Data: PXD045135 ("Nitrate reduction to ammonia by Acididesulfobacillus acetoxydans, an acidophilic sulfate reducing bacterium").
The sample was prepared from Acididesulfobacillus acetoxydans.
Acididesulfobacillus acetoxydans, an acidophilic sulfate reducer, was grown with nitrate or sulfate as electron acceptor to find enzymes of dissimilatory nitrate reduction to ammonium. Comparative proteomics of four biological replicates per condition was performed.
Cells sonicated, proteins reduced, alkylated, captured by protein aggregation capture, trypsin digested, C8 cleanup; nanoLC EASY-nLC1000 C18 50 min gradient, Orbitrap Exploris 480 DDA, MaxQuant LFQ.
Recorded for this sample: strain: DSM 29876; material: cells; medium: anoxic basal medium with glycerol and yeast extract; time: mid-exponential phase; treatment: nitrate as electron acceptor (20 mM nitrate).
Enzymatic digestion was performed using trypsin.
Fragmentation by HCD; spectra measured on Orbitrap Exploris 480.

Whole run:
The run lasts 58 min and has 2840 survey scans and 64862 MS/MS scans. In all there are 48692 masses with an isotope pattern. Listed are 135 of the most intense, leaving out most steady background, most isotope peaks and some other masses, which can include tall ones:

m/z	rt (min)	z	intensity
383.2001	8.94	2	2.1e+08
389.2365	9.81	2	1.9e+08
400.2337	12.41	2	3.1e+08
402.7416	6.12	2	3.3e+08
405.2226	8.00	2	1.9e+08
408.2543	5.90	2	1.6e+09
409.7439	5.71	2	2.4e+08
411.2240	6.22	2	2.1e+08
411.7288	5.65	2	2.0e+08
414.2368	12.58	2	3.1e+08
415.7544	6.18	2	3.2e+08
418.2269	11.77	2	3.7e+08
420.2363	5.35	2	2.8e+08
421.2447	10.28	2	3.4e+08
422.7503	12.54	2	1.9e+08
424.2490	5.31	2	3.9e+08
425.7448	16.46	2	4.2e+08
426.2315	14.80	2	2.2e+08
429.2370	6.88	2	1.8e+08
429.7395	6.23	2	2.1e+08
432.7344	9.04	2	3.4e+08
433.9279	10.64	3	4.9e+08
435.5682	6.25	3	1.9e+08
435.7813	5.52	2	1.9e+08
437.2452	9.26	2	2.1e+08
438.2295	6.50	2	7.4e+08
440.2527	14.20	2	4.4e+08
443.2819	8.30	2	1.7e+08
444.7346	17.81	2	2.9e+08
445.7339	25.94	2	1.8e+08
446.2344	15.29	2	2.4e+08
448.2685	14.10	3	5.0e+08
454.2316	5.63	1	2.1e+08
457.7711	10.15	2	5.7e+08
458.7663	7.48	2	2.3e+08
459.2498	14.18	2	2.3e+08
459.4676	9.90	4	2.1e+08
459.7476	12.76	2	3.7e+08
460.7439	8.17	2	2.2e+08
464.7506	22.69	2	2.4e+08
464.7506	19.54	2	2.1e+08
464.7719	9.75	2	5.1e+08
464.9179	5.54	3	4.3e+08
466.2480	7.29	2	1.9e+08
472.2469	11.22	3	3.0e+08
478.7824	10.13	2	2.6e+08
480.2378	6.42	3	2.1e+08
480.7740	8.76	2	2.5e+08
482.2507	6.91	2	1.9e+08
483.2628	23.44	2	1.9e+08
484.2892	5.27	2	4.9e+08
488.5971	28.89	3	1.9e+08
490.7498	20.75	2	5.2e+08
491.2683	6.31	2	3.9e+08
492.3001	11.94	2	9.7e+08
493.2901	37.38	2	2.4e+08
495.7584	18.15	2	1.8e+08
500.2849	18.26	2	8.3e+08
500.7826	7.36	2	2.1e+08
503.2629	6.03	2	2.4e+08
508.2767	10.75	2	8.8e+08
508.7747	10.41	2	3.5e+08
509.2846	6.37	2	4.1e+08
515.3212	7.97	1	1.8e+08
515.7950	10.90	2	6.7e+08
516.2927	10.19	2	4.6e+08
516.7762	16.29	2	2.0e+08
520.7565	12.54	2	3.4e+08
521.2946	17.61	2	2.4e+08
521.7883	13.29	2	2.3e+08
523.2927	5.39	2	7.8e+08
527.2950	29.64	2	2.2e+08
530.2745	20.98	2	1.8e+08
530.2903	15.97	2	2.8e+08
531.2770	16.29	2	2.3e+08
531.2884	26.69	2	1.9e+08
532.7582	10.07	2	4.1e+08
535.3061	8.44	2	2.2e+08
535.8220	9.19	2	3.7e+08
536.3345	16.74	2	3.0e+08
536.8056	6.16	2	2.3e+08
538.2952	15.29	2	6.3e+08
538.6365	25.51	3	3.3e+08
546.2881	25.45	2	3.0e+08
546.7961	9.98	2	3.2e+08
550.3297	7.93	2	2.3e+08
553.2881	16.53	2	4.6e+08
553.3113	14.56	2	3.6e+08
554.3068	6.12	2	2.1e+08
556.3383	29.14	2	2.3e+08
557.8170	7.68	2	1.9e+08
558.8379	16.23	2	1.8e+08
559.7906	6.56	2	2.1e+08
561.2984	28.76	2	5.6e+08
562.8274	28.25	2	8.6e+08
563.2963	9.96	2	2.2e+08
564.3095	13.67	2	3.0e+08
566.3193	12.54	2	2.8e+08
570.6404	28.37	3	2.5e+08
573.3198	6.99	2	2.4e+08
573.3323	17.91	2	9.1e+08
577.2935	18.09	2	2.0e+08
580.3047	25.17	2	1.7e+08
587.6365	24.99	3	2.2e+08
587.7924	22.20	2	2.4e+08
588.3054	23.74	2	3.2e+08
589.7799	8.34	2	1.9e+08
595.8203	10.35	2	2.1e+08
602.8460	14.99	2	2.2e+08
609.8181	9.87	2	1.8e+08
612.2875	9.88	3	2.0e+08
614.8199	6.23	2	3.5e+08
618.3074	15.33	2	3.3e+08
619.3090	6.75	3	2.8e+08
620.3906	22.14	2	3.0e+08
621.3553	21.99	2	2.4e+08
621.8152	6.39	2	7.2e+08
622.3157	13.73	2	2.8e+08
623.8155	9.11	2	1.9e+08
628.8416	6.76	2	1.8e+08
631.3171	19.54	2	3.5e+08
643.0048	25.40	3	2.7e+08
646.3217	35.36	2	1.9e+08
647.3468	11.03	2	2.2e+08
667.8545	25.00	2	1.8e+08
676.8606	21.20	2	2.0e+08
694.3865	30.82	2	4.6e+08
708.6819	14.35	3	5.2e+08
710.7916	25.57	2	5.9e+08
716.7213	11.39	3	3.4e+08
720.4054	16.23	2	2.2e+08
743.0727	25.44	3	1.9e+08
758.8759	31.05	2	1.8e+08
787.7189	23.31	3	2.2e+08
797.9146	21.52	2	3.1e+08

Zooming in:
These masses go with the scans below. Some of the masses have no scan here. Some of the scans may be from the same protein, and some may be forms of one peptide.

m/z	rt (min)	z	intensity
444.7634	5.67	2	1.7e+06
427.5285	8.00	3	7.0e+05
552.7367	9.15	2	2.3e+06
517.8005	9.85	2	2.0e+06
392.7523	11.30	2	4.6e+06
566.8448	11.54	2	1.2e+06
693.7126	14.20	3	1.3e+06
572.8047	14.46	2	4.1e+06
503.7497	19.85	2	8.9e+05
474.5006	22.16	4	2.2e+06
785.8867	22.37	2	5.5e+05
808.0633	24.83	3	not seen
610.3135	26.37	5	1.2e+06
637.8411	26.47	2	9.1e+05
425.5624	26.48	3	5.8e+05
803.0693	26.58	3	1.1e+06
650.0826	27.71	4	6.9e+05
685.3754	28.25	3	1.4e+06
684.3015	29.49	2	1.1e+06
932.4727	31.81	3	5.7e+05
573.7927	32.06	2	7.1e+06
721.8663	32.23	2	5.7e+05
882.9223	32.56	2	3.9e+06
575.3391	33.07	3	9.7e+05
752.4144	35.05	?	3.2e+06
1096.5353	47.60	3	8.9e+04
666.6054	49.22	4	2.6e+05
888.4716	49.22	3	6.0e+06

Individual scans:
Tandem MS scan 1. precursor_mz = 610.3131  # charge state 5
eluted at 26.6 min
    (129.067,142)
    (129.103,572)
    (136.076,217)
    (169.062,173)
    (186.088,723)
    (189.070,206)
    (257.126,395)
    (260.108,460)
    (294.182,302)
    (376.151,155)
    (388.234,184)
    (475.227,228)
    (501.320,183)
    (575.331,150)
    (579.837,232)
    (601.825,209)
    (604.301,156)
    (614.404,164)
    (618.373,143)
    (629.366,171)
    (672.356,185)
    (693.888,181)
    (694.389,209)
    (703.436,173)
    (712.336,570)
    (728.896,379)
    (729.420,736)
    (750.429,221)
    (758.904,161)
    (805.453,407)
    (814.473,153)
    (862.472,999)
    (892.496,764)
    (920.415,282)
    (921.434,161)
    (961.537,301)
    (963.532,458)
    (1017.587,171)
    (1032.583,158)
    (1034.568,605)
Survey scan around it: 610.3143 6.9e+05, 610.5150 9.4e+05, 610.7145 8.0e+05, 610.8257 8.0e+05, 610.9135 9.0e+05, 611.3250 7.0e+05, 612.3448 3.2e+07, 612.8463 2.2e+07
Suggested sequence: AGGQVTKLDKVMDLPAPYDKPGMEPDFK
Match probability: 0.90
Competing matches: none
Source protein: 4Fe-4S ferredoxin-type, iron-sulphur binding domain protein (DEACI_2849, A0A8S0XC87)
Assignments:
- 129.067: b2+
- 129.103: y1-H2O+
- 136.076: Imm-Y
- 186.088: b3+
- 294.182: y2+
- 376.151: int. PYD
- 475.227: y12+++
- 672.356: b13++
- 712.336: y12++
- 728.896: b14++
- 920.415: y8+
Another precursor seems to contribute: GQAAYDLLAAAR [z=2] - b3+ 257.126, y4+ 388.234, y5+ 501.320, y6+ 614.404, y8+ 892.496, y9+ 963.532, y10+ 1034.568

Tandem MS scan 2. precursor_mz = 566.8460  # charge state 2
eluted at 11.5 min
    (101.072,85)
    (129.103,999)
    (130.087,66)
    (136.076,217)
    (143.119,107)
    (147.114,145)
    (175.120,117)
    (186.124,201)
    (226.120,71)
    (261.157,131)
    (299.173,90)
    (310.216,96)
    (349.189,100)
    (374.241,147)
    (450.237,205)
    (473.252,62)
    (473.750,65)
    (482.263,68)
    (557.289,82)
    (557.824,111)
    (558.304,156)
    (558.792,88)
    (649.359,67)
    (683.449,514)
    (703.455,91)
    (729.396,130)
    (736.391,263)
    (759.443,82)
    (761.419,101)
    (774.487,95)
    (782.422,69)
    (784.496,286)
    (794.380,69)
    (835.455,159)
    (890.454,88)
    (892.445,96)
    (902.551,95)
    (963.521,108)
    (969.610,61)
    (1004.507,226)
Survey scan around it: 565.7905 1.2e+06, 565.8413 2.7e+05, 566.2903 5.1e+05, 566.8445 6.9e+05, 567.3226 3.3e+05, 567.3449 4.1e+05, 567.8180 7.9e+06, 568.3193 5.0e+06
Suggested sequence: YGKTPIVLNK
Match probability: 0.99
Competing matches: none
Source protein: Dipicolinic acid synthetase, A subunit (DEACI_0973, A0A8S0WQB5)
Assignments:
- 129.103: y1-H2O+
- 130.087: y1-NH3+
- 136.076: Imm-Y
- 147.114: y1+
- 261.157: y2+
- 310.216: int. PIV
- 349.189: b3+
- 374.241: y3+
- 450.237: b4+
- 683.449: y6+
- 759.443: b7+
- 784.496: y7+
- 969.610: y9+

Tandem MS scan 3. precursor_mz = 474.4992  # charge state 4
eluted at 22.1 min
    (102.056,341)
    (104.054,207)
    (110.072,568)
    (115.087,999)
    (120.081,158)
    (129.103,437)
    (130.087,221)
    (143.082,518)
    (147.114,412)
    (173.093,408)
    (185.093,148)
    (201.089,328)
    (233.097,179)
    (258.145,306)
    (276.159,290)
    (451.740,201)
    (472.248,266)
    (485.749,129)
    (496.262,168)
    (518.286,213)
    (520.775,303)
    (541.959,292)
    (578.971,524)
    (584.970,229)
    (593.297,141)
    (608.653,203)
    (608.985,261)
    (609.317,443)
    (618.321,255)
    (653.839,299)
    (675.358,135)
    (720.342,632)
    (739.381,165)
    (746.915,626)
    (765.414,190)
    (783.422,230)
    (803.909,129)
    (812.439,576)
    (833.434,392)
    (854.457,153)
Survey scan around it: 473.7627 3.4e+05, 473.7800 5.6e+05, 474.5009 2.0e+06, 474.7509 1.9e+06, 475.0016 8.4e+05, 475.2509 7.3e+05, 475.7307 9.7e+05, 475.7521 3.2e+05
Suggested sequence: AAEMGLRPVHLSDLEEK
Match probability: 0.99
Competing matches: none
Source protein: Dipicolinic acid synthetase, A subunit (DEACI_0973, A0A8S0WQB5)
Assignments:
- 102.056: Imm-E
- 104.054: Imm-M
- 110.072: Imm-H
- 115.087: a2+
- 129.103: y1-H2O+
- 130.087: y1-NH3+
- 143.082: b2+
- 147.114: y1+
- 173.093: int. AE-CO
- 201.089: int. AE
- 258.145: y2-H2O+
- 276.159: y2+
- 485.749: y8++
- 518.286: y4+
- 541.959: y14+++
- 584.970: y15+++
- 608.653: y16+++
- 608.985: y16+++ M+1
- 609.317: y16+++ M+2
- 720.342: y6+
- 746.915: y13++
- 812.439: y14++
- 833.434: y7+

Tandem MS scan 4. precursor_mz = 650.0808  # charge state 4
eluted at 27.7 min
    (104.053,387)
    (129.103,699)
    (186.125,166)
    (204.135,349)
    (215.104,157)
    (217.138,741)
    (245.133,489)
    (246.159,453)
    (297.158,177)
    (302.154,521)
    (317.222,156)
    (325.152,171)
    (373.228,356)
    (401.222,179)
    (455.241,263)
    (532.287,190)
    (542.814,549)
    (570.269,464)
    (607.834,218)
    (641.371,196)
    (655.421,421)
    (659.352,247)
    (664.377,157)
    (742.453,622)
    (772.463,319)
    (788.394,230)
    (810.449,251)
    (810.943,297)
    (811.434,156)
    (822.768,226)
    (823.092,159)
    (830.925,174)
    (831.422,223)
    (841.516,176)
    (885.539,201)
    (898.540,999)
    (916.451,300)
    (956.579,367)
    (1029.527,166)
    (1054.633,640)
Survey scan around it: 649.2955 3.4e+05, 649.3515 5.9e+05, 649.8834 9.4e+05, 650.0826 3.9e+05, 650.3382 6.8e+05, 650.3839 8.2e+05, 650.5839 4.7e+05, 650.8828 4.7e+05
Suggested sequence: MGVHRGEGISDMIGKIQEGQLDAR
Match probability: 0.90
Competing matches: none
Source protein: Alcohol dehydrogenase (DEACI_2918, A0A8S0VXU3)
Assignments:
- 104.053: Imm-M
- 246.159: y2+
- 570.269: b11++
- 607.834: y11++
- 659.352: y6+
- 664.377: y12++
- 788.394: y7+
- 822.768: y23+++
- 830.925: y15++
- 831.422: y15++ M+1
- 916.451: y8+
- 1029.527: y9+
Another precursor seems to contribute: MLGVGVSPGIAIGK [z=2] - y2+ 204.135, b2+ 245.133, b3+ 302.154, y3+ 317.222, b4+ 401.222, y7+ 655.421, y8+ 742.453, y9+ 841.516, y10+ 898.540, y12+ 1054.633

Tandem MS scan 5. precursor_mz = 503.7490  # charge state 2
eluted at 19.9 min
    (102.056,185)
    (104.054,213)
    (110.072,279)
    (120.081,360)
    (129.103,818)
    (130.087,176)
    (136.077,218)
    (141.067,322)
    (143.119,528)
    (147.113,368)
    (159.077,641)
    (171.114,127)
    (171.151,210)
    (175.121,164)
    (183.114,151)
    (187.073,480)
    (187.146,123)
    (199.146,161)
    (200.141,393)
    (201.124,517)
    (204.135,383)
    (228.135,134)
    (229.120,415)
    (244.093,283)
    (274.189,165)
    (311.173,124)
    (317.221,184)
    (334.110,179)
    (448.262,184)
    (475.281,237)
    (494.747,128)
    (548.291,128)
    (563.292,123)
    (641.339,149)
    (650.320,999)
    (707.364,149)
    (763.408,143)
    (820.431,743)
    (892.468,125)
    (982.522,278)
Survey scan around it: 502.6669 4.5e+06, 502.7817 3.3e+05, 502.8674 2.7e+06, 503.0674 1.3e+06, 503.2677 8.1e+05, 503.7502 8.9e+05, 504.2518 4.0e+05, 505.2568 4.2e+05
Suggested sequence: GEGISDMIGK
Match probability: 0.99
Competing matches: none
Source protein: Alcohol dehydrogenase (DEACI_2918, A0A8S0VXU3)
Assignments:
- 102.056: Imm-E
- 104.054: Imm-M
- 129.103: y1-H2O+
- 130.087: y1-NH3+
- 143.119: int. GI-CO
- 147.113: y1+
- 159.077: a2+
- 171.114: int. GI
- 183.114: int. IS-H2O
- 187.073: b2+
- 201.124: int. IS
- 204.135: y2+
- 244.093: b3+
- 317.221: y3+
- 334.110: int. SDM
- 448.262: y4+
- 494.747: precursor-H2O++
- 563.292: y5+
- 650.320: y6+
- 763.408: y7+
- 820.431: y8+

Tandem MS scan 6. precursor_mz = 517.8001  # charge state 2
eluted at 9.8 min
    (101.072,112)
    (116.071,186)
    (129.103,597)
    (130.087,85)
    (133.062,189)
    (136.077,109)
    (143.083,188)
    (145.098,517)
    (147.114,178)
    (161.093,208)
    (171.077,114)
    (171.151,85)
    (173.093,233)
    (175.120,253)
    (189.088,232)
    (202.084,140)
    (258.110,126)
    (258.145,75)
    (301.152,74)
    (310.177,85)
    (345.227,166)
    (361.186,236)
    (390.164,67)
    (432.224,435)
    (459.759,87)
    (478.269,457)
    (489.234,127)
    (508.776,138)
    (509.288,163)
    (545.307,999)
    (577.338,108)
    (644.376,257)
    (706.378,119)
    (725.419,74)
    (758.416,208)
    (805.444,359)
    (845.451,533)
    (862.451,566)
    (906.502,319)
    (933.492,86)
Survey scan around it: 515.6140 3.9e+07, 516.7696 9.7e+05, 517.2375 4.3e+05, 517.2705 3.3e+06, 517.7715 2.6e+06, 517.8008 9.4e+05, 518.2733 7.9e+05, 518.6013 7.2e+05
Suggested sequence: KTVEVPAYK
Match probability: 0.99
Competing matches: none
Source protein: DUF881 domain-containing protein (DEACI_0546, A0A8S0WE76)
Assignments:
- 129.103: y1-H2O+
- 130.087: y1-NH3+
- 136.077: Imm-Y
- 147.114: y1+
- 310.177: y2+
- 478.269: y4+
- 509.288: precursor-NH3++
- 577.338: y5+
- 706.378: y6+
- 725.419: b7+
- 805.444: y7+
- 906.502: y8+
Another precursor seems to contribute: STSNVLAGER [z=2] - y1+ 175.120, b2+ 189.088, y3+ 361.186, b4+ 390.164, y4+ 432.224, b5+ 489.234, y5+ 545.307, y6+ 644.376, y7+ 758.416, y8+ 845.451

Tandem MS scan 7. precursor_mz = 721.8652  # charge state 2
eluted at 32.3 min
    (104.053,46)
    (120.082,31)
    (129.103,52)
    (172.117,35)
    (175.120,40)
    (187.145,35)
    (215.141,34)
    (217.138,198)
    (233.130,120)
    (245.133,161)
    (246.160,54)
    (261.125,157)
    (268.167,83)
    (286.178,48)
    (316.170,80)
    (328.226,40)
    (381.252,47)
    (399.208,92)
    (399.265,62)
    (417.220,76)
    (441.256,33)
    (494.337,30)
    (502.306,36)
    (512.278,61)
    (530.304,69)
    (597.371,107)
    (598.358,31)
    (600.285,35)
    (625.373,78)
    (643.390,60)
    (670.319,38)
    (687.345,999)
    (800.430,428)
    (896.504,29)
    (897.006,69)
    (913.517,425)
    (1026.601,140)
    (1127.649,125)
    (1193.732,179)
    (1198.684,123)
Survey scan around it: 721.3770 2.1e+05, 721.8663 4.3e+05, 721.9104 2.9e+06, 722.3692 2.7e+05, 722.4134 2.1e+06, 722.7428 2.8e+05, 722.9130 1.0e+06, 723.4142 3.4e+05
Suggested sequence: MGAESAFIGQYLR
Match probability: 0.60
Competing matches: none
Source protein: Methionine synthase vitamin-B12 independent (DEACI_0215, A0A8S0VYC9), if the peptide is right
Assignments:
- 104.053: Imm-M
- 120.082: Imm-F
- 175.120: y1+
- 896.504: y7+
Another precursor seems to contribute: MLATLLLPSAGEAR [z=2] - b2+ 245.133, b3+ 316.170, b4+ 417.220, b5+ 530.304, y7+ 687.345, y8+ 800.430, y9+ 913.517, y10+ 1026.601, y11+ 1127.649, y12+ 1198.684

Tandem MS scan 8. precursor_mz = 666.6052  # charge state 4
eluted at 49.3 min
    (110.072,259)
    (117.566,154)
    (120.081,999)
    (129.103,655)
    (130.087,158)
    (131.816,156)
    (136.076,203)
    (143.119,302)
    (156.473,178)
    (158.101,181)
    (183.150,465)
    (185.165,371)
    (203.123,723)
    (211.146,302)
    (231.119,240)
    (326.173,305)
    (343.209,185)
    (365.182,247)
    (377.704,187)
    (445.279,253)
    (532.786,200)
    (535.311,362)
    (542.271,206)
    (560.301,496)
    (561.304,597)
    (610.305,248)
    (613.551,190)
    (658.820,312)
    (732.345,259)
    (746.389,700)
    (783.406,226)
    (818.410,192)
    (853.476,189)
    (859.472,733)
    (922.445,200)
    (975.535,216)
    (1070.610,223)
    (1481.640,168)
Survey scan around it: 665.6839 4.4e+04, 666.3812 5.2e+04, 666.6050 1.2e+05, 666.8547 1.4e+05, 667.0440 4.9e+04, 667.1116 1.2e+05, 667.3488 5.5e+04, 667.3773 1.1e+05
Suggested sequence: MVYGEDKVPVESFLPILWDAVQK
Match probability: 0.90
Competing matches: none
Source protein: 4Fe-4S ferredoxin-type, iron-sulphur binding domain protein (DEACI_2849, A0A8S0XC87)
Assignments:
- 120.081: Imm-F
- 129.103: y1-H2O+
- 130.087: y1-NH3+
- 136.076: Imm-Y
- 183.150: int. LP-CO
- 203.123: a2+
- 211.146: int. LP
- 231.119: b2+
- 326.173: int. PVE
- 365.182: y6-NH3++
- 445.279: y4+
- 535.311: y9++
- 560.301: y5+
- 658.820: b12-H2O++
- 732.345: b13-H2O++
- 746.389: y6+
- 859.472: y7+
- 922.445: b8+

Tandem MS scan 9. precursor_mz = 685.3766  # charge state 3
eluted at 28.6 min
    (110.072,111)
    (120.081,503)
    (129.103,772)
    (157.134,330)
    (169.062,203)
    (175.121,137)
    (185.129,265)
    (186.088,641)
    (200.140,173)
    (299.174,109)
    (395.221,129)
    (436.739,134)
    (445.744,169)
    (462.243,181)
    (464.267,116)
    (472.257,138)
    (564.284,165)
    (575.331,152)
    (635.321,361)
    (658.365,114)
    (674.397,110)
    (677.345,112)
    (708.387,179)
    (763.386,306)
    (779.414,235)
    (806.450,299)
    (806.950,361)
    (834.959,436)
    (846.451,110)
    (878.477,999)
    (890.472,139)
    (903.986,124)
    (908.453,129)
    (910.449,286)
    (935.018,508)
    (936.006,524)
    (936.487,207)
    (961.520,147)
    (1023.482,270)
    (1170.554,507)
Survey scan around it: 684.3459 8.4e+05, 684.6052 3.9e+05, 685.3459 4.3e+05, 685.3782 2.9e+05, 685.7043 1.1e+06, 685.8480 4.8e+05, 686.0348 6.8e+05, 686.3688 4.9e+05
Suggested sequence: GQLSGPVTLGLQITDENRR
Match probability: 0.90
Competing matches: none
Source protein: Methionine synthase vitamin-B12 independent (DEACI_0215, A0A8S0VYC9)
Assignments:
- 169.062: b2-NH3+
- 175.121: y1+
- 186.088: b2+
- 299.174: b3+
- 708.387: y12++
- 806.450: y14++
- 806.950: y14++ M+1
- 834.959: y15++
- 878.477: y16++
- 935.018: y17++
Another precursor seems to contribute: AKFDETVDAAFR [z=2] - b2+ 200.140, y4+ 464.267, y7+ 779.414, y8+ 908.453, y9+ 1023.482, y10+ 1170.554

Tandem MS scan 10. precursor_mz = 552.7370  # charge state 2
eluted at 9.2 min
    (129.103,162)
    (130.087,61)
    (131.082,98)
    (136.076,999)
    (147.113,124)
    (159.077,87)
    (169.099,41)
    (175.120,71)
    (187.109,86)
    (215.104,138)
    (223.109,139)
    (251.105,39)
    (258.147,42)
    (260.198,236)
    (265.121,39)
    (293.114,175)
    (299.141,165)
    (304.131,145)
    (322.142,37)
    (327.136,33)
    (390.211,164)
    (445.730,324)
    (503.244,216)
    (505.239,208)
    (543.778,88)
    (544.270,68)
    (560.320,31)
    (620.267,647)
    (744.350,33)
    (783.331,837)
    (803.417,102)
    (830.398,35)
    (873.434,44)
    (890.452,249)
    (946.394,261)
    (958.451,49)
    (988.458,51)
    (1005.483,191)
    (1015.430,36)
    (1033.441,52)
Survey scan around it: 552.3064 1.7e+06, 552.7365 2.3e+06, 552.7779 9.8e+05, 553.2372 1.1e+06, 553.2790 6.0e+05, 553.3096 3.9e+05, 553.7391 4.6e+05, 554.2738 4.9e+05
Suggested sequence: ASYYDDSQR
Match probability: 0.99
Competing matches: none
Source protein: Methionine synthase vitamin-B12 independent (DEACI_0215, A0A8S0VYC9)
Assignments:
- 131.082: a2+
- 136.076: Imm-Y
- 159.077: b2+
- 175.120: y1+
- 223.109: int. SY-CO
- 251.105: int. SY
- 299.141: int. YY-CO
- 304.131: b3-H2O+
- 322.142: b3+
- 327.136: int. YY
- 390.211: y3+
- 505.239: y4+
- 620.267: y5+
- 783.331: y6+
- 946.394: y7+

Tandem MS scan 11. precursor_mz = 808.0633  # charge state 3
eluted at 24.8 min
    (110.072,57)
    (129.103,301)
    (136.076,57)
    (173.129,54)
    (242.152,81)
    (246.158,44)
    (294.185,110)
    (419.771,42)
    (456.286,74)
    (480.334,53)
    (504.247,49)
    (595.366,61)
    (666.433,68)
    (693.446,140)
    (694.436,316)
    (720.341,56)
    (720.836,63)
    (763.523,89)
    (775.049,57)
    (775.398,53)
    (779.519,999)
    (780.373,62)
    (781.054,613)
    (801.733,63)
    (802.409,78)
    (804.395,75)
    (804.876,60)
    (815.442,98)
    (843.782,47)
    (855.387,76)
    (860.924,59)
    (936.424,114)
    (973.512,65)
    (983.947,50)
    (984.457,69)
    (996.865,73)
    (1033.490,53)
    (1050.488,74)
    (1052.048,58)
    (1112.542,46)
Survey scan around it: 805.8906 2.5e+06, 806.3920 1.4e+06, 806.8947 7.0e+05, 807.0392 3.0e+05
Suggested sequence: LDKVMDLPAPYDKPGM[+15.9949]EPDFK
Match probability: 0.90
Competing matches: none
Source protein: 4Fe-4S ferredoxin-type, iron-sulphur binding domain protein (DEACI_2849, A0A8S0XC87)
Assignments:
- 129.103: y1-H2O+
- 136.076: Imm-Y
- 294.185: y2+
- 456.286: b4+
- 720.341: y12++
- 815.442: b7+
- 860.924: y15++
- 936.424: y8+
- 983.947: y17++
- 984.457: y17++ M+1
- 1033.490: y18++

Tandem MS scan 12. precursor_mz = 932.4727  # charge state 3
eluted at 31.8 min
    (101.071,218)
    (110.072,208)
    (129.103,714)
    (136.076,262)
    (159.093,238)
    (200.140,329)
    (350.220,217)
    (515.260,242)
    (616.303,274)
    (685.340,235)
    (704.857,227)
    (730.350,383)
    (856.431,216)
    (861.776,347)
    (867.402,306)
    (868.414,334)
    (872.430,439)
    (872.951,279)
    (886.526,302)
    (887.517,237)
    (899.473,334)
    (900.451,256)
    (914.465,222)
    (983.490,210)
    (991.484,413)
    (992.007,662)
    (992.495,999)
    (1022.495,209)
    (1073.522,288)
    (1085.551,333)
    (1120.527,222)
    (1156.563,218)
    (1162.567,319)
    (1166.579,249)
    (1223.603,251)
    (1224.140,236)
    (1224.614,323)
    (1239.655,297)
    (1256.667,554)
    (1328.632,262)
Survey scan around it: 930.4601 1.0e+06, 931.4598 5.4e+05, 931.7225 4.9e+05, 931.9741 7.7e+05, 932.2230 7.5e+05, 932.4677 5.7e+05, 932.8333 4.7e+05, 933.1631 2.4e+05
Suggested sequence: unassigned
Some peaks fit a peptide that may have been co-isolated: AAVNEQTYKDFLAKYPSYQVALDQLHNTPENR [z=4] - y4+ 515.260, y5+ 616.303, y6+ 730.350, y7+ 867.402, b10+ 1120.527

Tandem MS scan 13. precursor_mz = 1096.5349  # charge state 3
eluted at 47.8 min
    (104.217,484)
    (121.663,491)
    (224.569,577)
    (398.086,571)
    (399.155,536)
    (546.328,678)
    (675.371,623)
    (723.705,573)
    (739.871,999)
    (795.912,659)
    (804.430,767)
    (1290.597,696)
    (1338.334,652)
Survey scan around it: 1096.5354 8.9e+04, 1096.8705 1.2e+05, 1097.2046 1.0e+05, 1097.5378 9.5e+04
Suggested sequence: TGSSTGINKAAFLDNIEFMEEDIEEQTGLK
Match probability: 0.60
Competing matches: none
Source protein: 4Fe-4S ferredoxin-type, iron-sulphur binding domain protein (DEACI_2849, A0A8S0XC87), if the peptide is right
Assignments:
- 546.328: y5+
- 675.371: y6+
- 795.912: b16++
- 1290.597: y11+

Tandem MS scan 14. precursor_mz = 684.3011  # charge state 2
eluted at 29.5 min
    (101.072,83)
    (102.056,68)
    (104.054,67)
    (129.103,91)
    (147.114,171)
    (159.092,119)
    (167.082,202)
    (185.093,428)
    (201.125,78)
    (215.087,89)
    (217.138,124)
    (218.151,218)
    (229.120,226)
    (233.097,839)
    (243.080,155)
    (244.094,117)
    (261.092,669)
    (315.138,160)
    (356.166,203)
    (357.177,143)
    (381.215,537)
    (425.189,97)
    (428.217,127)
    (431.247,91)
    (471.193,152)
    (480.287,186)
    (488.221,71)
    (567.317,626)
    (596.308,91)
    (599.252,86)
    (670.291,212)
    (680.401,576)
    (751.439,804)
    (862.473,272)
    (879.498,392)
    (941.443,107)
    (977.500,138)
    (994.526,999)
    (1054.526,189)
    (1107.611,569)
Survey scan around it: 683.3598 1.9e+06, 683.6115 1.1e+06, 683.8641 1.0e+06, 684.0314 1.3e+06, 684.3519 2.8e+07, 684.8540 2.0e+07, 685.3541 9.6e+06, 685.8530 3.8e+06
Suggested sequence: DMFEYYEATAK
Match probability: 0.60
Competing matches: none
Source protein: 4Fe-4S ferredoxin-type, iron-sulphur binding domain protein (DEACI_2849, A0A8S0XC87), if the peptide is right
Assignments:
- 102.056: Imm-E
- 104.054: Imm-M
- 129.103: y1-H2O+
- 147.114: y1+
- 201.125: y2-NH3+
- 218.151: y2+
Another precursor seems to contribute: EMLDQALSVYAK [z=2] - b2+ 261.092, y3+ 381.215, y5+ 567.317, y6+ 680.401, y7+ 751.439, y8+ 879.498, y9+ 994.526, y10+ 1107.611

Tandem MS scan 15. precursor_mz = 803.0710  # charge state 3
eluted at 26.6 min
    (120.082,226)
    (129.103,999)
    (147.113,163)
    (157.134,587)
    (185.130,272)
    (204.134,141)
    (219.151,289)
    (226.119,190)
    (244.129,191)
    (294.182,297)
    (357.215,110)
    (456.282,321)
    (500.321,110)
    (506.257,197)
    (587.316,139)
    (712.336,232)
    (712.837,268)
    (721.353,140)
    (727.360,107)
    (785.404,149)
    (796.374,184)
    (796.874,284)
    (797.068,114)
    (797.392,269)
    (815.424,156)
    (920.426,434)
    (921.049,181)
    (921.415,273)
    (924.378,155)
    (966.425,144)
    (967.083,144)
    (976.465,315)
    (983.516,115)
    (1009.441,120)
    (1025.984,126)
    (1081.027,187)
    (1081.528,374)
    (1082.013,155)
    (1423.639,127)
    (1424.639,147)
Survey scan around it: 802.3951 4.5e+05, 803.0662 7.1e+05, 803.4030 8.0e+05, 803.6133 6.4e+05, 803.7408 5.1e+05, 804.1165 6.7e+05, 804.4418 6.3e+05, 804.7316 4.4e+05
Suggested sequence: LDKVMDLPAPYDKPGMEPDFK isolated at M+1
Match probability: 0.90
Competing matches: none
Source protein: 4Fe-4S ferredoxin-type, iron-sulphur binding domain protein (DEACI_2849, A0A8S0XC87)
Assignments:
- 120.082: Imm-F
- 129.103: y1-H2O+
- 147.113: y1+
- 294.182: y2+
- 357.215: b3+
- 456.282: b4+
- 506.257: y4+
- 587.316: b5+
- 712.336: y12++
- 712.837: y12++ M+1
- 796.374: y14++
- 796.874: y14++ M+1
- 797.068: precursor-NH3+++
- 815.424: b7+
- 920.426: y8+
- 983.516: b9+
- 1081.027: y19-NH3++
- 1081.528: y19-NH3++ M+1
- 1423.639: y12+
- 1424.639: y12+ M+1

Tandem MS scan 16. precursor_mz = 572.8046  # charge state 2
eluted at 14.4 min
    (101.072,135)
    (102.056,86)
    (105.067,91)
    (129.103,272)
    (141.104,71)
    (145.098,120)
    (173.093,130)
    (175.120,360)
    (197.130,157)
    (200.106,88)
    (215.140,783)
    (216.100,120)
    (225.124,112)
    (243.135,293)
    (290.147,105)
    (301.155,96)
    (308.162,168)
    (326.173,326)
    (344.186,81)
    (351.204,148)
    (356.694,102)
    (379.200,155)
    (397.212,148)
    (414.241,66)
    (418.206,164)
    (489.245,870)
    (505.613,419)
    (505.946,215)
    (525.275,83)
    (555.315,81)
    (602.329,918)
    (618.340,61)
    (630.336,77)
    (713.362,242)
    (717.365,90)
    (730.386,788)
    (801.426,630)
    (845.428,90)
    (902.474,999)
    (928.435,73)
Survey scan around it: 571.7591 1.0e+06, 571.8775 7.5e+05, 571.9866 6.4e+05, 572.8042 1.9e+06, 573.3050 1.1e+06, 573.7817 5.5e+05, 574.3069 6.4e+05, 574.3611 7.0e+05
Suggested sequence: ELTAQLAQDR
Match probability: 0.99
Competing matches: none
Source protein: DUF881 domain-containing protein (DEACI_0546, A0A8S0WE76)
Assignments:
- 101.072: Imm-Q
- 102.056: a1+
- 145.098: int. TA-CO
- 173.093: int. TA
- 175.120: y1+
- 200.106: int. AQ
- 215.140: a2+
- 225.124: b2-H2O+
- 243.135: b2+
- 290.147: y2+
- 326.173: b3-H2O+
- 344.186: b3+
- 356.694: y6-H2O++
- 397.212: b4-H2O+
- 418.206: y3+
- 489.245: y4+
- 525.275: b5-H2O+
- 602.329: y5+
- 713.362: y6-NH3+
- 730.386: y6+
- 801.426: y7+
- 902.474: y8+

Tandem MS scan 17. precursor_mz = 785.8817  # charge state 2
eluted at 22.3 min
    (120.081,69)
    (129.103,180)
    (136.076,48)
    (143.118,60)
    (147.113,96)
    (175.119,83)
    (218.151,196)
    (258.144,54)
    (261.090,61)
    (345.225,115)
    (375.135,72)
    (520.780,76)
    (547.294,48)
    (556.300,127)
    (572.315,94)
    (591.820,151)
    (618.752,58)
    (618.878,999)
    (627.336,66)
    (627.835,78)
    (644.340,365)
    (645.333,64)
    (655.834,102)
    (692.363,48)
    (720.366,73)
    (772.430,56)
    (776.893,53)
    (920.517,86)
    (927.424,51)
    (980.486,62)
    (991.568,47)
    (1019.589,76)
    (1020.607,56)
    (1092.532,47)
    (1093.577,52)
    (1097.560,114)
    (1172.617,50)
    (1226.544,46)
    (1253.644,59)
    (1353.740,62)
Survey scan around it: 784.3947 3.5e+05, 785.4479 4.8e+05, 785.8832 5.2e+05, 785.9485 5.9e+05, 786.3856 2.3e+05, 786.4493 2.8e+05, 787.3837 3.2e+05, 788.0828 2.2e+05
Suggested sequence: MENVN[-17.0265]DLKPSDIGR
Match probability: 0.70
Competing matches: none
Source protein: 4Fe-4S ferredoxin-type, iron-sulphur binding domain protein (DEACI_2849, A0A8S0XC87), if the peptide is right
Assignments:
- 175.119: y1+
- 261.090: b2+
- 345.225: y3+
- 375.135: b3+
- 547.294: y5+
- 644.340: y6+
- 655.834: y12++
- 720.366: y13++
- 772.430: y7+
- 927.424: b8+
- 1097.560: y10+
- 1226.544: b11+

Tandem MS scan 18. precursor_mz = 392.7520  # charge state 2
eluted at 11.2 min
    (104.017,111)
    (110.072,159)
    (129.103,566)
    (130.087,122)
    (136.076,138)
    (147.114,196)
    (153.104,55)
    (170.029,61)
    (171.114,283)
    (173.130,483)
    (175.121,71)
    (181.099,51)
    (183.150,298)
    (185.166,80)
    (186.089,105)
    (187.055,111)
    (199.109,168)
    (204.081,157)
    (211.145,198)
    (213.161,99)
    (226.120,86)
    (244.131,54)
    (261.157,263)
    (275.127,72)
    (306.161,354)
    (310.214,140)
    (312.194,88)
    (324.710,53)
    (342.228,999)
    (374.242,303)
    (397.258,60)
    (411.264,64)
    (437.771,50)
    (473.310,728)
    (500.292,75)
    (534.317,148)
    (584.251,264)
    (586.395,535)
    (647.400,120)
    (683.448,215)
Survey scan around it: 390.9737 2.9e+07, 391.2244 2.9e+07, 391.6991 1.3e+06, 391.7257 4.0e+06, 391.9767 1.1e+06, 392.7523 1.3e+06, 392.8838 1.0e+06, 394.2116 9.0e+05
Relative to scan 2, the neutral mass is about 348.19 Da lighter. The peaks in common include scan 2's y1+, y2+, y3+ and y6+. Shifted by that mass: scan 2's b7+ to 411.264 (b4+ here).
Suggested sequence: TPIVLNK
Match probability: 0.99
Competing matches: none
Source protein: Dipicolinic acid synthetase, A subunit (DEACI_0973, A0A8S0WQB5)
Assignments:
- 129.103: y1-H2O+
- 130.087: y1-NH3+
- 147.114: y1+
- 171.114: a2+
- 181.099: b2-H2O+
- 183.150: int. PI-CO
- 185.166: int. IV-CO
- 199.109: b2+
- 211.145: int. PI
- 213.161: int. IV
- 244.131: y2-NH3+
- 261.157: y2+
- 310.214: int. PIV
- 312.194: b3+
- 342.228: y6++
- 374.242: y3+
- 411.264: b4+
- 473.310: y4+
- 586.395: y5+
- 683.448: y6+

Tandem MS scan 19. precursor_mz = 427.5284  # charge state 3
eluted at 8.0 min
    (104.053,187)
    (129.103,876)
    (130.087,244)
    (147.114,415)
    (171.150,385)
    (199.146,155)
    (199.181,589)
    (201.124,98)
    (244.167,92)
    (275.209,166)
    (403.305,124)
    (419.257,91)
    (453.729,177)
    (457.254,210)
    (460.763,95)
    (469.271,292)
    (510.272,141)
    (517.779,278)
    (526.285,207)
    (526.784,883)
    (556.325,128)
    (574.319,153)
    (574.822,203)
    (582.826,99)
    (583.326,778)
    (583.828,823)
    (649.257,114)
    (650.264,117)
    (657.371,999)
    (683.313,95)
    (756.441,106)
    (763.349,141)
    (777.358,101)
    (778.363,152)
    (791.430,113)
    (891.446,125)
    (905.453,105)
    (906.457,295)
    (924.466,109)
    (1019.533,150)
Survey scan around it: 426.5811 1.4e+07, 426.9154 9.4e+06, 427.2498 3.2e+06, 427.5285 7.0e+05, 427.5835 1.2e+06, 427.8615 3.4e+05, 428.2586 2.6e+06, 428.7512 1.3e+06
Suggested sequence: no reliable match

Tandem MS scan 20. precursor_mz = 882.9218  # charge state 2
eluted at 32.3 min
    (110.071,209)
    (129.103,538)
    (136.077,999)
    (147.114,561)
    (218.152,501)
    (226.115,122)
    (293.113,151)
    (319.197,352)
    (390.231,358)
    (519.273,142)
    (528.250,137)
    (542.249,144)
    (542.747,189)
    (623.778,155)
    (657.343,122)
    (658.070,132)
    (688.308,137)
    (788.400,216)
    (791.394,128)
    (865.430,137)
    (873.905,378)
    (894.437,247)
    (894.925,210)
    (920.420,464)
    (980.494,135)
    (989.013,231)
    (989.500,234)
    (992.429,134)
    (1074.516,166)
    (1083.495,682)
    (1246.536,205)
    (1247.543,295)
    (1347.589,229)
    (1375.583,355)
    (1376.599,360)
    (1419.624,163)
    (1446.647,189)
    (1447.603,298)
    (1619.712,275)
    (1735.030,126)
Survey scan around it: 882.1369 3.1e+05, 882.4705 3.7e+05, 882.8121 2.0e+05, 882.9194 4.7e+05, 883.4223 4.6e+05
Suggested sequence: GAIRDMFEYYEATAK
Match probability: 0.99
Competing matches: none
Source protein: 4Fe-4S ferredoxin-type, iron-sulphur binding domain protein (DEACI_2849, A0A8S0XC87)
Assignments:
- 129.103: y1-H2O+
- 136.077: Imm-Y
- 147.114: y1+
- 218.152: y2+
- 293.113: int. EY
- 319.197: y3+
- 390.231: y4+
- 519.273: y5+
- 542.249: b9++
- 542.747: b9++ M+1
- 623.778: b10++
- 688.308: b11++
- 791.394: b7+
- 873.905: precursor-H2O++
- 920.420: b8+
- 1083.495: b9+
- 1246.536: b10+
- 1247.543: b10+ M+1
- 1375.583: b11+
- 1446.647: b12+
- 1619.712: y13-NH3+

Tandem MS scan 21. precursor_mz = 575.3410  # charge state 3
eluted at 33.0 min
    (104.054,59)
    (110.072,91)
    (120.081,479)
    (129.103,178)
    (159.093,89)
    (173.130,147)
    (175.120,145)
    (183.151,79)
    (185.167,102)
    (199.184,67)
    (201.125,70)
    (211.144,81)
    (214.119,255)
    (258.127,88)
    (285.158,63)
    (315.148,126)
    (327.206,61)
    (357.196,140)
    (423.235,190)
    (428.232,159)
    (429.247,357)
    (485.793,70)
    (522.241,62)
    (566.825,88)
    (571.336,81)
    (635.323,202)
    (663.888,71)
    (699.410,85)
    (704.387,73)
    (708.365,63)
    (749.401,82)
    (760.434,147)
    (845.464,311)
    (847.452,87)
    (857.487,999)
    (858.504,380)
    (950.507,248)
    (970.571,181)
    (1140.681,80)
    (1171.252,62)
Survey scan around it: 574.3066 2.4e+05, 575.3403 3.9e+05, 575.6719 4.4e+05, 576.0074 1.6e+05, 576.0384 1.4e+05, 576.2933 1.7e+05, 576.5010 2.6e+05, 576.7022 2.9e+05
Suggested sequence: GGVLAWGIIPTGDALRK
Match probability: 0.90
Competing matches: none
Source protein: Methionine synthase vitamin-B12 independent (DEACI_0215, A0A8S0VYC9)
Assignments:
- 129.103: y1-H2O+
- 159.093: Imm-W
- 214.119: b3+
- 315.148: int. AWG
- 327.206: b4+
- 357.196: int. WGI
- 428.232: int. LAWG
- 429.247: y8++
- 485.793: y9++
- 663.888: y12++
- 699.410: y13++
- 760.434: y7+
- 857.487: y8+
- 970.571: y9+
- 1140.681: y11+

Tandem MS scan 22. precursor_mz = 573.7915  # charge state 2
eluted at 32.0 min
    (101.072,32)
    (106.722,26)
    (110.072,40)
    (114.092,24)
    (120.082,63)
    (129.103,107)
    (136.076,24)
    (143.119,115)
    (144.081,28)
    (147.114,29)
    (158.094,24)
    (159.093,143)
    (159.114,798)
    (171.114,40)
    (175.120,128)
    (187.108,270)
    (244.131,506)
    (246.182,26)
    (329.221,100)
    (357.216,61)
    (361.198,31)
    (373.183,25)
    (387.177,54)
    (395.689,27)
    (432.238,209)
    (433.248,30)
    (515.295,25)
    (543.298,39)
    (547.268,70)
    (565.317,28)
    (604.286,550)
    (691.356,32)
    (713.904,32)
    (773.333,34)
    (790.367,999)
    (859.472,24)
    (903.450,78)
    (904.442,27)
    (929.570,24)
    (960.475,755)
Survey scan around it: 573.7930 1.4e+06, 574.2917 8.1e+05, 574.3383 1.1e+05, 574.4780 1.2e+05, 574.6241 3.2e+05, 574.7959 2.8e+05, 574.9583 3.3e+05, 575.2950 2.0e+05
Suggested sequence: SVGLWGDAWR
Match probability: 0.99
Competing matches: none
Source protein: Dipeptide transport system permease protein DppC (DEACI_2839, A0A8S0XC83)
Assignments:
- 143.119: int. GL-CO
- 158.094: y1-NH3+
- 159.093: Imm-W
- 159.114: a2+
- 171.114: int. GL
- 175.120: y1+
- 187.108: b2+
- 244.131: b3+
- 329.221: a4+
- 357.216: b4+
- 361.198: y2+
- 387.177: y6-NH3++
- 395.689: y6++
- 432.238: y3+
- 543.298: b5+
- 547.268: y4+
- 604.286: y5+
- 773.333: y6-NH3+
- 790.367: y6+
- 903.450: y7+
- 960.475: y8+

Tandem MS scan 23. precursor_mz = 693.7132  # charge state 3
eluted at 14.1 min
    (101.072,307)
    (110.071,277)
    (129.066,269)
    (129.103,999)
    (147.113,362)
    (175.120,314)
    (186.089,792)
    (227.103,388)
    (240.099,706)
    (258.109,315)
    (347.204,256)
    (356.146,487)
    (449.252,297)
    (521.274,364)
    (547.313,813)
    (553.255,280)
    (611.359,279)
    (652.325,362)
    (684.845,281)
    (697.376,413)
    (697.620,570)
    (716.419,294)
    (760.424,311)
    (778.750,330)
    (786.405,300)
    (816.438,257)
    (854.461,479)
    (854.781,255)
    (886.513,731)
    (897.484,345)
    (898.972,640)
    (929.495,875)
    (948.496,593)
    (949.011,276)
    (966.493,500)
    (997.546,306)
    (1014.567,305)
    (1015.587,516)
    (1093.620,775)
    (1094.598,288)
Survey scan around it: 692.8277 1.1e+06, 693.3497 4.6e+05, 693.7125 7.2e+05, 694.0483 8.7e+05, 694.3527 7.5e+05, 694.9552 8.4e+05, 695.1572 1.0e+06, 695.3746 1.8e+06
Suggested sequence: MAAAHAVLSNVQGQNAQLKK
Match probability: 0.90
Competing matches: none
Source protein: DUF881 domain-containing protein (DEACI_0546, A0A8S0WE76)
Assignments:
- 101.072: Imm-Q
- 110.071: Imm-H
- 129.103: y1-H2O+
- 147.113: y1+
- 553.255: b6+
- 652.325: b7+
- 886.513: y8+
- 966.493: b10+
- 997.546: y9-NH3+
- 1014.567: y9+

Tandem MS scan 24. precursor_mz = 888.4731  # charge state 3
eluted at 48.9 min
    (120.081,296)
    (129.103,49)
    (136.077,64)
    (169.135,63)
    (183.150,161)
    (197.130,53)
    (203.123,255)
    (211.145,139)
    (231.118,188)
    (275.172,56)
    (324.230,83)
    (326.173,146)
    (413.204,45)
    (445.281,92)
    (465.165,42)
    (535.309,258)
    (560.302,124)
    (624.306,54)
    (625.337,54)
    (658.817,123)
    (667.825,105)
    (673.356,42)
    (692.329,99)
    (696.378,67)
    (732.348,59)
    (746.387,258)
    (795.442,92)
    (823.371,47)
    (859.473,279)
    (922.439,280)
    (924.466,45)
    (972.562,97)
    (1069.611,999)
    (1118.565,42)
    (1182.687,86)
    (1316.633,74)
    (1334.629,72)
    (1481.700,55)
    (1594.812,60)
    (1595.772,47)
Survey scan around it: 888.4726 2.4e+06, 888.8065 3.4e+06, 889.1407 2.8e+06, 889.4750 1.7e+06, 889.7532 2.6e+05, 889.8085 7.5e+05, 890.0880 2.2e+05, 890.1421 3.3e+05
The same neutral mass as scan 8, at another charge and at about the same time. The peaks in common include that scan's b2+, b8+, y4+, y5+, y6+, y7+ and y9++.
Suggested sequence: MVYGEDKVPVESFLPILWDAVQK
Match probability: 0.99
Competing matches: none
Source protein: 4Fe-4S ferredoxin-type, iron-sulphur binding domain protein (DEACI_2849, A0A8S0XC87)
Assignments:
- 120.081: Imm-F
- 129.103: y1-H2O+
- 136.077: Imm-Y
- 169.135: int. VP-CO
- 183.150: int. LP-CO
- 197.130: int. VP
- 203.123: a2+
- 211.145: int. LP
- 231.118: b2+
- 275.172: y2+
- 324.230: int. LPI
- 326.173: int. PVE
- 413.204: int. PVES
- 445.281: y4+
- 465.165: int. YGED
- 535.309: y9++
- 560.302: y5+
- 624.306: b11++
- 625.337: int. PILWD
- 658.817: b12-H2O++
- 667.825: b12++
- 673.356: int. PVESFL
- 696.378: int. PILWDA
- 732.348: b13-H2O++
- 746.387: y6+
- 823.371: b7+
- 859.473: y7+
- 922.439: b8+
- 972.562: y8+
- 1069.611: y9+
- 1118.565: b10+
- 1182.687: y10+
- 1316.633: b12-H2O+
- 1334.629: b12+
- 1481.700: b13+
- 1594.812: b14+

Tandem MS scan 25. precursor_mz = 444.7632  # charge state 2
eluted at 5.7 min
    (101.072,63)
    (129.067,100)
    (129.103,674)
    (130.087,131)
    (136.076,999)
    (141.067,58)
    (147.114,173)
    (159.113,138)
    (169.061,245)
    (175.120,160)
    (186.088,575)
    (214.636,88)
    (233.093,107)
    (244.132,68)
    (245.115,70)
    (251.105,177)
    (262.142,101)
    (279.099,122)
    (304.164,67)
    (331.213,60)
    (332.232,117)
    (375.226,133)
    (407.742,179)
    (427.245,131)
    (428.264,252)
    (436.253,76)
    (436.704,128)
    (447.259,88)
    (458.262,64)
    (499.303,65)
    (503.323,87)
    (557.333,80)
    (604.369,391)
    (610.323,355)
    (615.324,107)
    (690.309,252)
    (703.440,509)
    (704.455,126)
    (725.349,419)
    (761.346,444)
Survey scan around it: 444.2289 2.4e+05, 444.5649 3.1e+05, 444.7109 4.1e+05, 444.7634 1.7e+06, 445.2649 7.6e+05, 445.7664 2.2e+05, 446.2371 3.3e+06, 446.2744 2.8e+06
Suggested sequence: GQVTKLDK
Match probability: 0.99
Competing matches: none
Source protein: 4Fe-4S ferredoxin-type, iron-sulphur binding domain protein (DEACI_2849, A0A8S0XC87)
Assignments:
- 101.072: Imm-Q
- 129.103: y1-H2O+
- 130.087: y1-NH3+
- 147.114: y1+
- 169.061: b2-NH3+
- 186.088: b2+
- 244.132: y2-H2O+
- 245.115: y2-NH3+
- 262.142: y2+
- 375.226: y3+
- 407.742: y7-NH3++
- 436.253: precursor-NH3++
- 458.262: int. TKLD
- 503.323: y4+
- 604.369: y5+
- 703.440: y6+

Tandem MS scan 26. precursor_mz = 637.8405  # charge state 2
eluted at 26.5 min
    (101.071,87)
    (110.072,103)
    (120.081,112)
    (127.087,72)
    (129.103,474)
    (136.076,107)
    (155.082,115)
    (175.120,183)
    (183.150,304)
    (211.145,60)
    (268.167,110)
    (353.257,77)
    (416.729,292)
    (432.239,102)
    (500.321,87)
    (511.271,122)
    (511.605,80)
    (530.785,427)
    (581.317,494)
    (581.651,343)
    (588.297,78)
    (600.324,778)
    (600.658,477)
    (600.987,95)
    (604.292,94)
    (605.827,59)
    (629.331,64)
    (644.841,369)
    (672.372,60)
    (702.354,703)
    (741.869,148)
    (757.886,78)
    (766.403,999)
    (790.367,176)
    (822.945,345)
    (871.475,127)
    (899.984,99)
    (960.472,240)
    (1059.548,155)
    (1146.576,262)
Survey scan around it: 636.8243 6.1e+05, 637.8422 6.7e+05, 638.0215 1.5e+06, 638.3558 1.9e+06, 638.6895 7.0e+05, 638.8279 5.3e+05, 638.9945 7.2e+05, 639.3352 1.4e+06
Compared with scan 22, the neutral mass is about 128.10 Da heavier. Shared peaks include that scan's y1+, y3+, y5+, y6+ and y8+.
Suggested sequence: KSVGLWGDAWR
Match probability: 0.90
Competing matches: none
Source protein: Dipeptide transport system permease protein DppC (DEACI_2839, A0A8S0XC83)
Assignments:
- 175.120: y1+
- 432.239: y3+
- 604.292: y5+
- 629.331: precursor-NH3++
- 790.367: y6+
- 960.472: y8+
- 1059.548: y9+
- 1146.576: y10+

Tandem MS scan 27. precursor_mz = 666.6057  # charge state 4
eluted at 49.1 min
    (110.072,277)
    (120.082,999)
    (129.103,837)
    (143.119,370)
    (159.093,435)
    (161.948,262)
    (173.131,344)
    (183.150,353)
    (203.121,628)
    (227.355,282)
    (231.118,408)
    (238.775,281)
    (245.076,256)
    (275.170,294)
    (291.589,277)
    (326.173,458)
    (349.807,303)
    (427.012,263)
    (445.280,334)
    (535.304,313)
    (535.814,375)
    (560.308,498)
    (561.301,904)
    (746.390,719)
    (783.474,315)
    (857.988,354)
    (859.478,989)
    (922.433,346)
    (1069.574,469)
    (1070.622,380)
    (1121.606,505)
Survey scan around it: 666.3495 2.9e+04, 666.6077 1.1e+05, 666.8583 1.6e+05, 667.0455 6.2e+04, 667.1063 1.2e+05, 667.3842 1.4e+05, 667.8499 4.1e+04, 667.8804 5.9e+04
The same precursor as scan 8 and at about the same time. Recurring here: that scan's b2+, b8+, y4+, y5+, y6+, y7+ and y9++.
Suggested sequence: MVYGEDKVPVESFLPILWDAVQK
Match probability: 0.90
Competing matches: none
Source protein: 4Fe-4S ferredoxin-type, iron-sulphur binding domain protein (DEACI_2849, A0A8S0XC87)
Assignments:
- 120.082: Imm-F
- 129.103: y1-H2O+
- 159.093: Imm-W
- 203.121: a2+
- 231.118: b2+
- 275.170: y2+
- 326.173: int. PVE
- 445.280: y4+
- 535.304: y9++
- 560.308: y5+
- 746.390: y6+
- 859.478: y7+
- 922.433: b8+

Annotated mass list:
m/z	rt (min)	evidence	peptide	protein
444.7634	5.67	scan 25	GQVTKLDK	4Fe-4S ferredoxin-type, iron-sulphur binding domain protein (A0A8S0XC87)
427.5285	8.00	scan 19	unassigned	-
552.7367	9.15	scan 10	ASYYDDSQR	Methionine synthase vitamin-B12 independent (A0A8S0VYC9)
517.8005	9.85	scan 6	KTVEVPAYK	DUF881 domain-containing protein (A0A8S0WE76)
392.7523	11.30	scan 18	TPIVLNK	Dipicolinic acid synthetase, A subunit (A0A8S0WQB5)
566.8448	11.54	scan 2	YGKTPIVLNK	Dipicolinic acid synthetase, A subunit (A0A8S0WQB5)
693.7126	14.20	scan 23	MAAAHAVLSNVQGQNAQLKK	DUF881 domain-containing protein (A0A8S0WE76)
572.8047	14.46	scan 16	ELTAQLAQDR	DUF881 domain-containing protein (A0A8S0WE76)
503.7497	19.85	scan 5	GEGISDMIGK	Alcohol dehydrogenase (A0A8S0VXU3)
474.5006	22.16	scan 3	AAEMGLRPVHLSDLEEK	Dipicolinic acid synthetase, A subunit (A0A8S0WQB5)
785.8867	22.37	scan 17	MENVN[-17.0265]DLKPSDIGR (uncertain)	4Fe-4S ferredoxin-type, iron-sulphur binding domain protein (A0A8S0XC87), if the peptide is right
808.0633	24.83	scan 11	LDKVMDLPAPYDKPGM[+15.9949]EPDFK	4Fe-4S ferredoxin-type, iron-sulphur binding domain protein (A0A8S0XC87)
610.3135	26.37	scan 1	AGGQVTKLDKVMDLPAPYDKPGMEPDFK	4Fe-4S ferredoxin-type, iron-sulphur binding domain protein (A0A8S0XC87)
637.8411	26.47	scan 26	KSVGLWGDAWR	Dipeptide transport system permease protein DppC (A0A8S0XC83)
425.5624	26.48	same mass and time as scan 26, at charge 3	KSVGLWGDAWR	Dipeptide transport system permease protein DppC (A0A8S0XC83)
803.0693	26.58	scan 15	LDKVMDLPAPYDKPGMEPDFK isolated at M+1	4Fe-4S ferredoxin-type, iron-sulphur binding domain protein (A0A8S0XC87)
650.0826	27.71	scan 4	MGVHRGEGISDMIGKIQEGQLDAR	Alcohol dehydrogenase (A0A8S0VXU3)
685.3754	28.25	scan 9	GQLSGPVTLGLQITDENRR	Methionine synthase vitamin-B12 independent (A0A8S0VYC9)
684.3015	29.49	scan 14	DMFEYYEATAK (uncertain)	4Fe-4S ferredoxin-type, iron-sulphur binding domain protein (A0A8S0XC87), if the peptide is right
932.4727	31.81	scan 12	unassigned	-
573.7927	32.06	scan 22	SVGLWGDAWR	Dipeptide transport system permease protein DppC (A0A8S0XC83)
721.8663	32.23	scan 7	MGAESAFIGQYLR (uncertain)	Methionine synthase vitamin-B12 independent (A0A8S0VYC9), if the peptide is right
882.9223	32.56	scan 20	GAIRDMFEYYEATAK	4Fe-4S ferredoxin-type, iron-sulphur binding domain protein (A0A8S0XC87)
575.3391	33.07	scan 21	GGVLAWGIIPTGDALRK	Methionine synthase vitamin-B12 independent (A0A8S0VYC9)
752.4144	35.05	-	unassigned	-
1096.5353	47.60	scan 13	TGSSTGINKAAFLDNIEFMEEDIEEQTGLK (uncertain)	4Fe-4S ferredoxin-type, iron-sulphur binding domain protein (A0A8S0XC87), if the peptide is right
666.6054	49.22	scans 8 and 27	MVYGEDKVPVESFLPILWDAVQK	4Fe-4S ferredoxin-type, iron-sulphur binding domain protein (A0A8S0XC87)
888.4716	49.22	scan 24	MVYGEDKVPVESFLPILWDAVQK	4Fe-4S ferredoxin-type, iron-sulphur binding domain protein (A0A8S0XC87)

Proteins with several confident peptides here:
- Scans 1, 8, 11, 15, 20, 24, 25 and 27: 5 peptides of 4Fe-4S ferredoxin-type, iron-sulphur binding domain protein (DEACI_2849, A0A8S0XC87). These scans cover residues 15-42, 359-381 and 493-507 of its 535 residues. Scans 13, 14 and 17 may belong here too.
- Scans 2, 3 and 18: 3 peptides of Dipicolinic acid synthetase, A subunit (DEACI_0973, A0A8S0WQB5). These scans cover residues 82-91 and 197-213 of its 302 residues.
- Scans 4 and 5: 2 peptides of Alcohol dehydrogenase (DEACI_2918, A0A8S0VXU3). These scans cover residues 294-317 of its 357 residues.
- Scans 6, 16 and 23: 3 peptides of DUF881 domain-containing protein (DEACI_0546, A0A8S0WE76). These scans cover residues 44-63, 67-76 and 214-222 of its 233 residues.
- Scans 9, 10 and 21: 3 peptides of Methionine synthase vitamin-B12 independent (DEACI_0215, A0A8S0VYC9). These scans cover residues 152-179 and 293-309 of its 371 residues. Scan 7 may belong here too.
- Scans 22 and 26: 2 peptides of Dipeptide transport system permease protein DppC (DEACI_2839, A0A8S0XC83). These scans cover residues 6-16 of its 292 residues.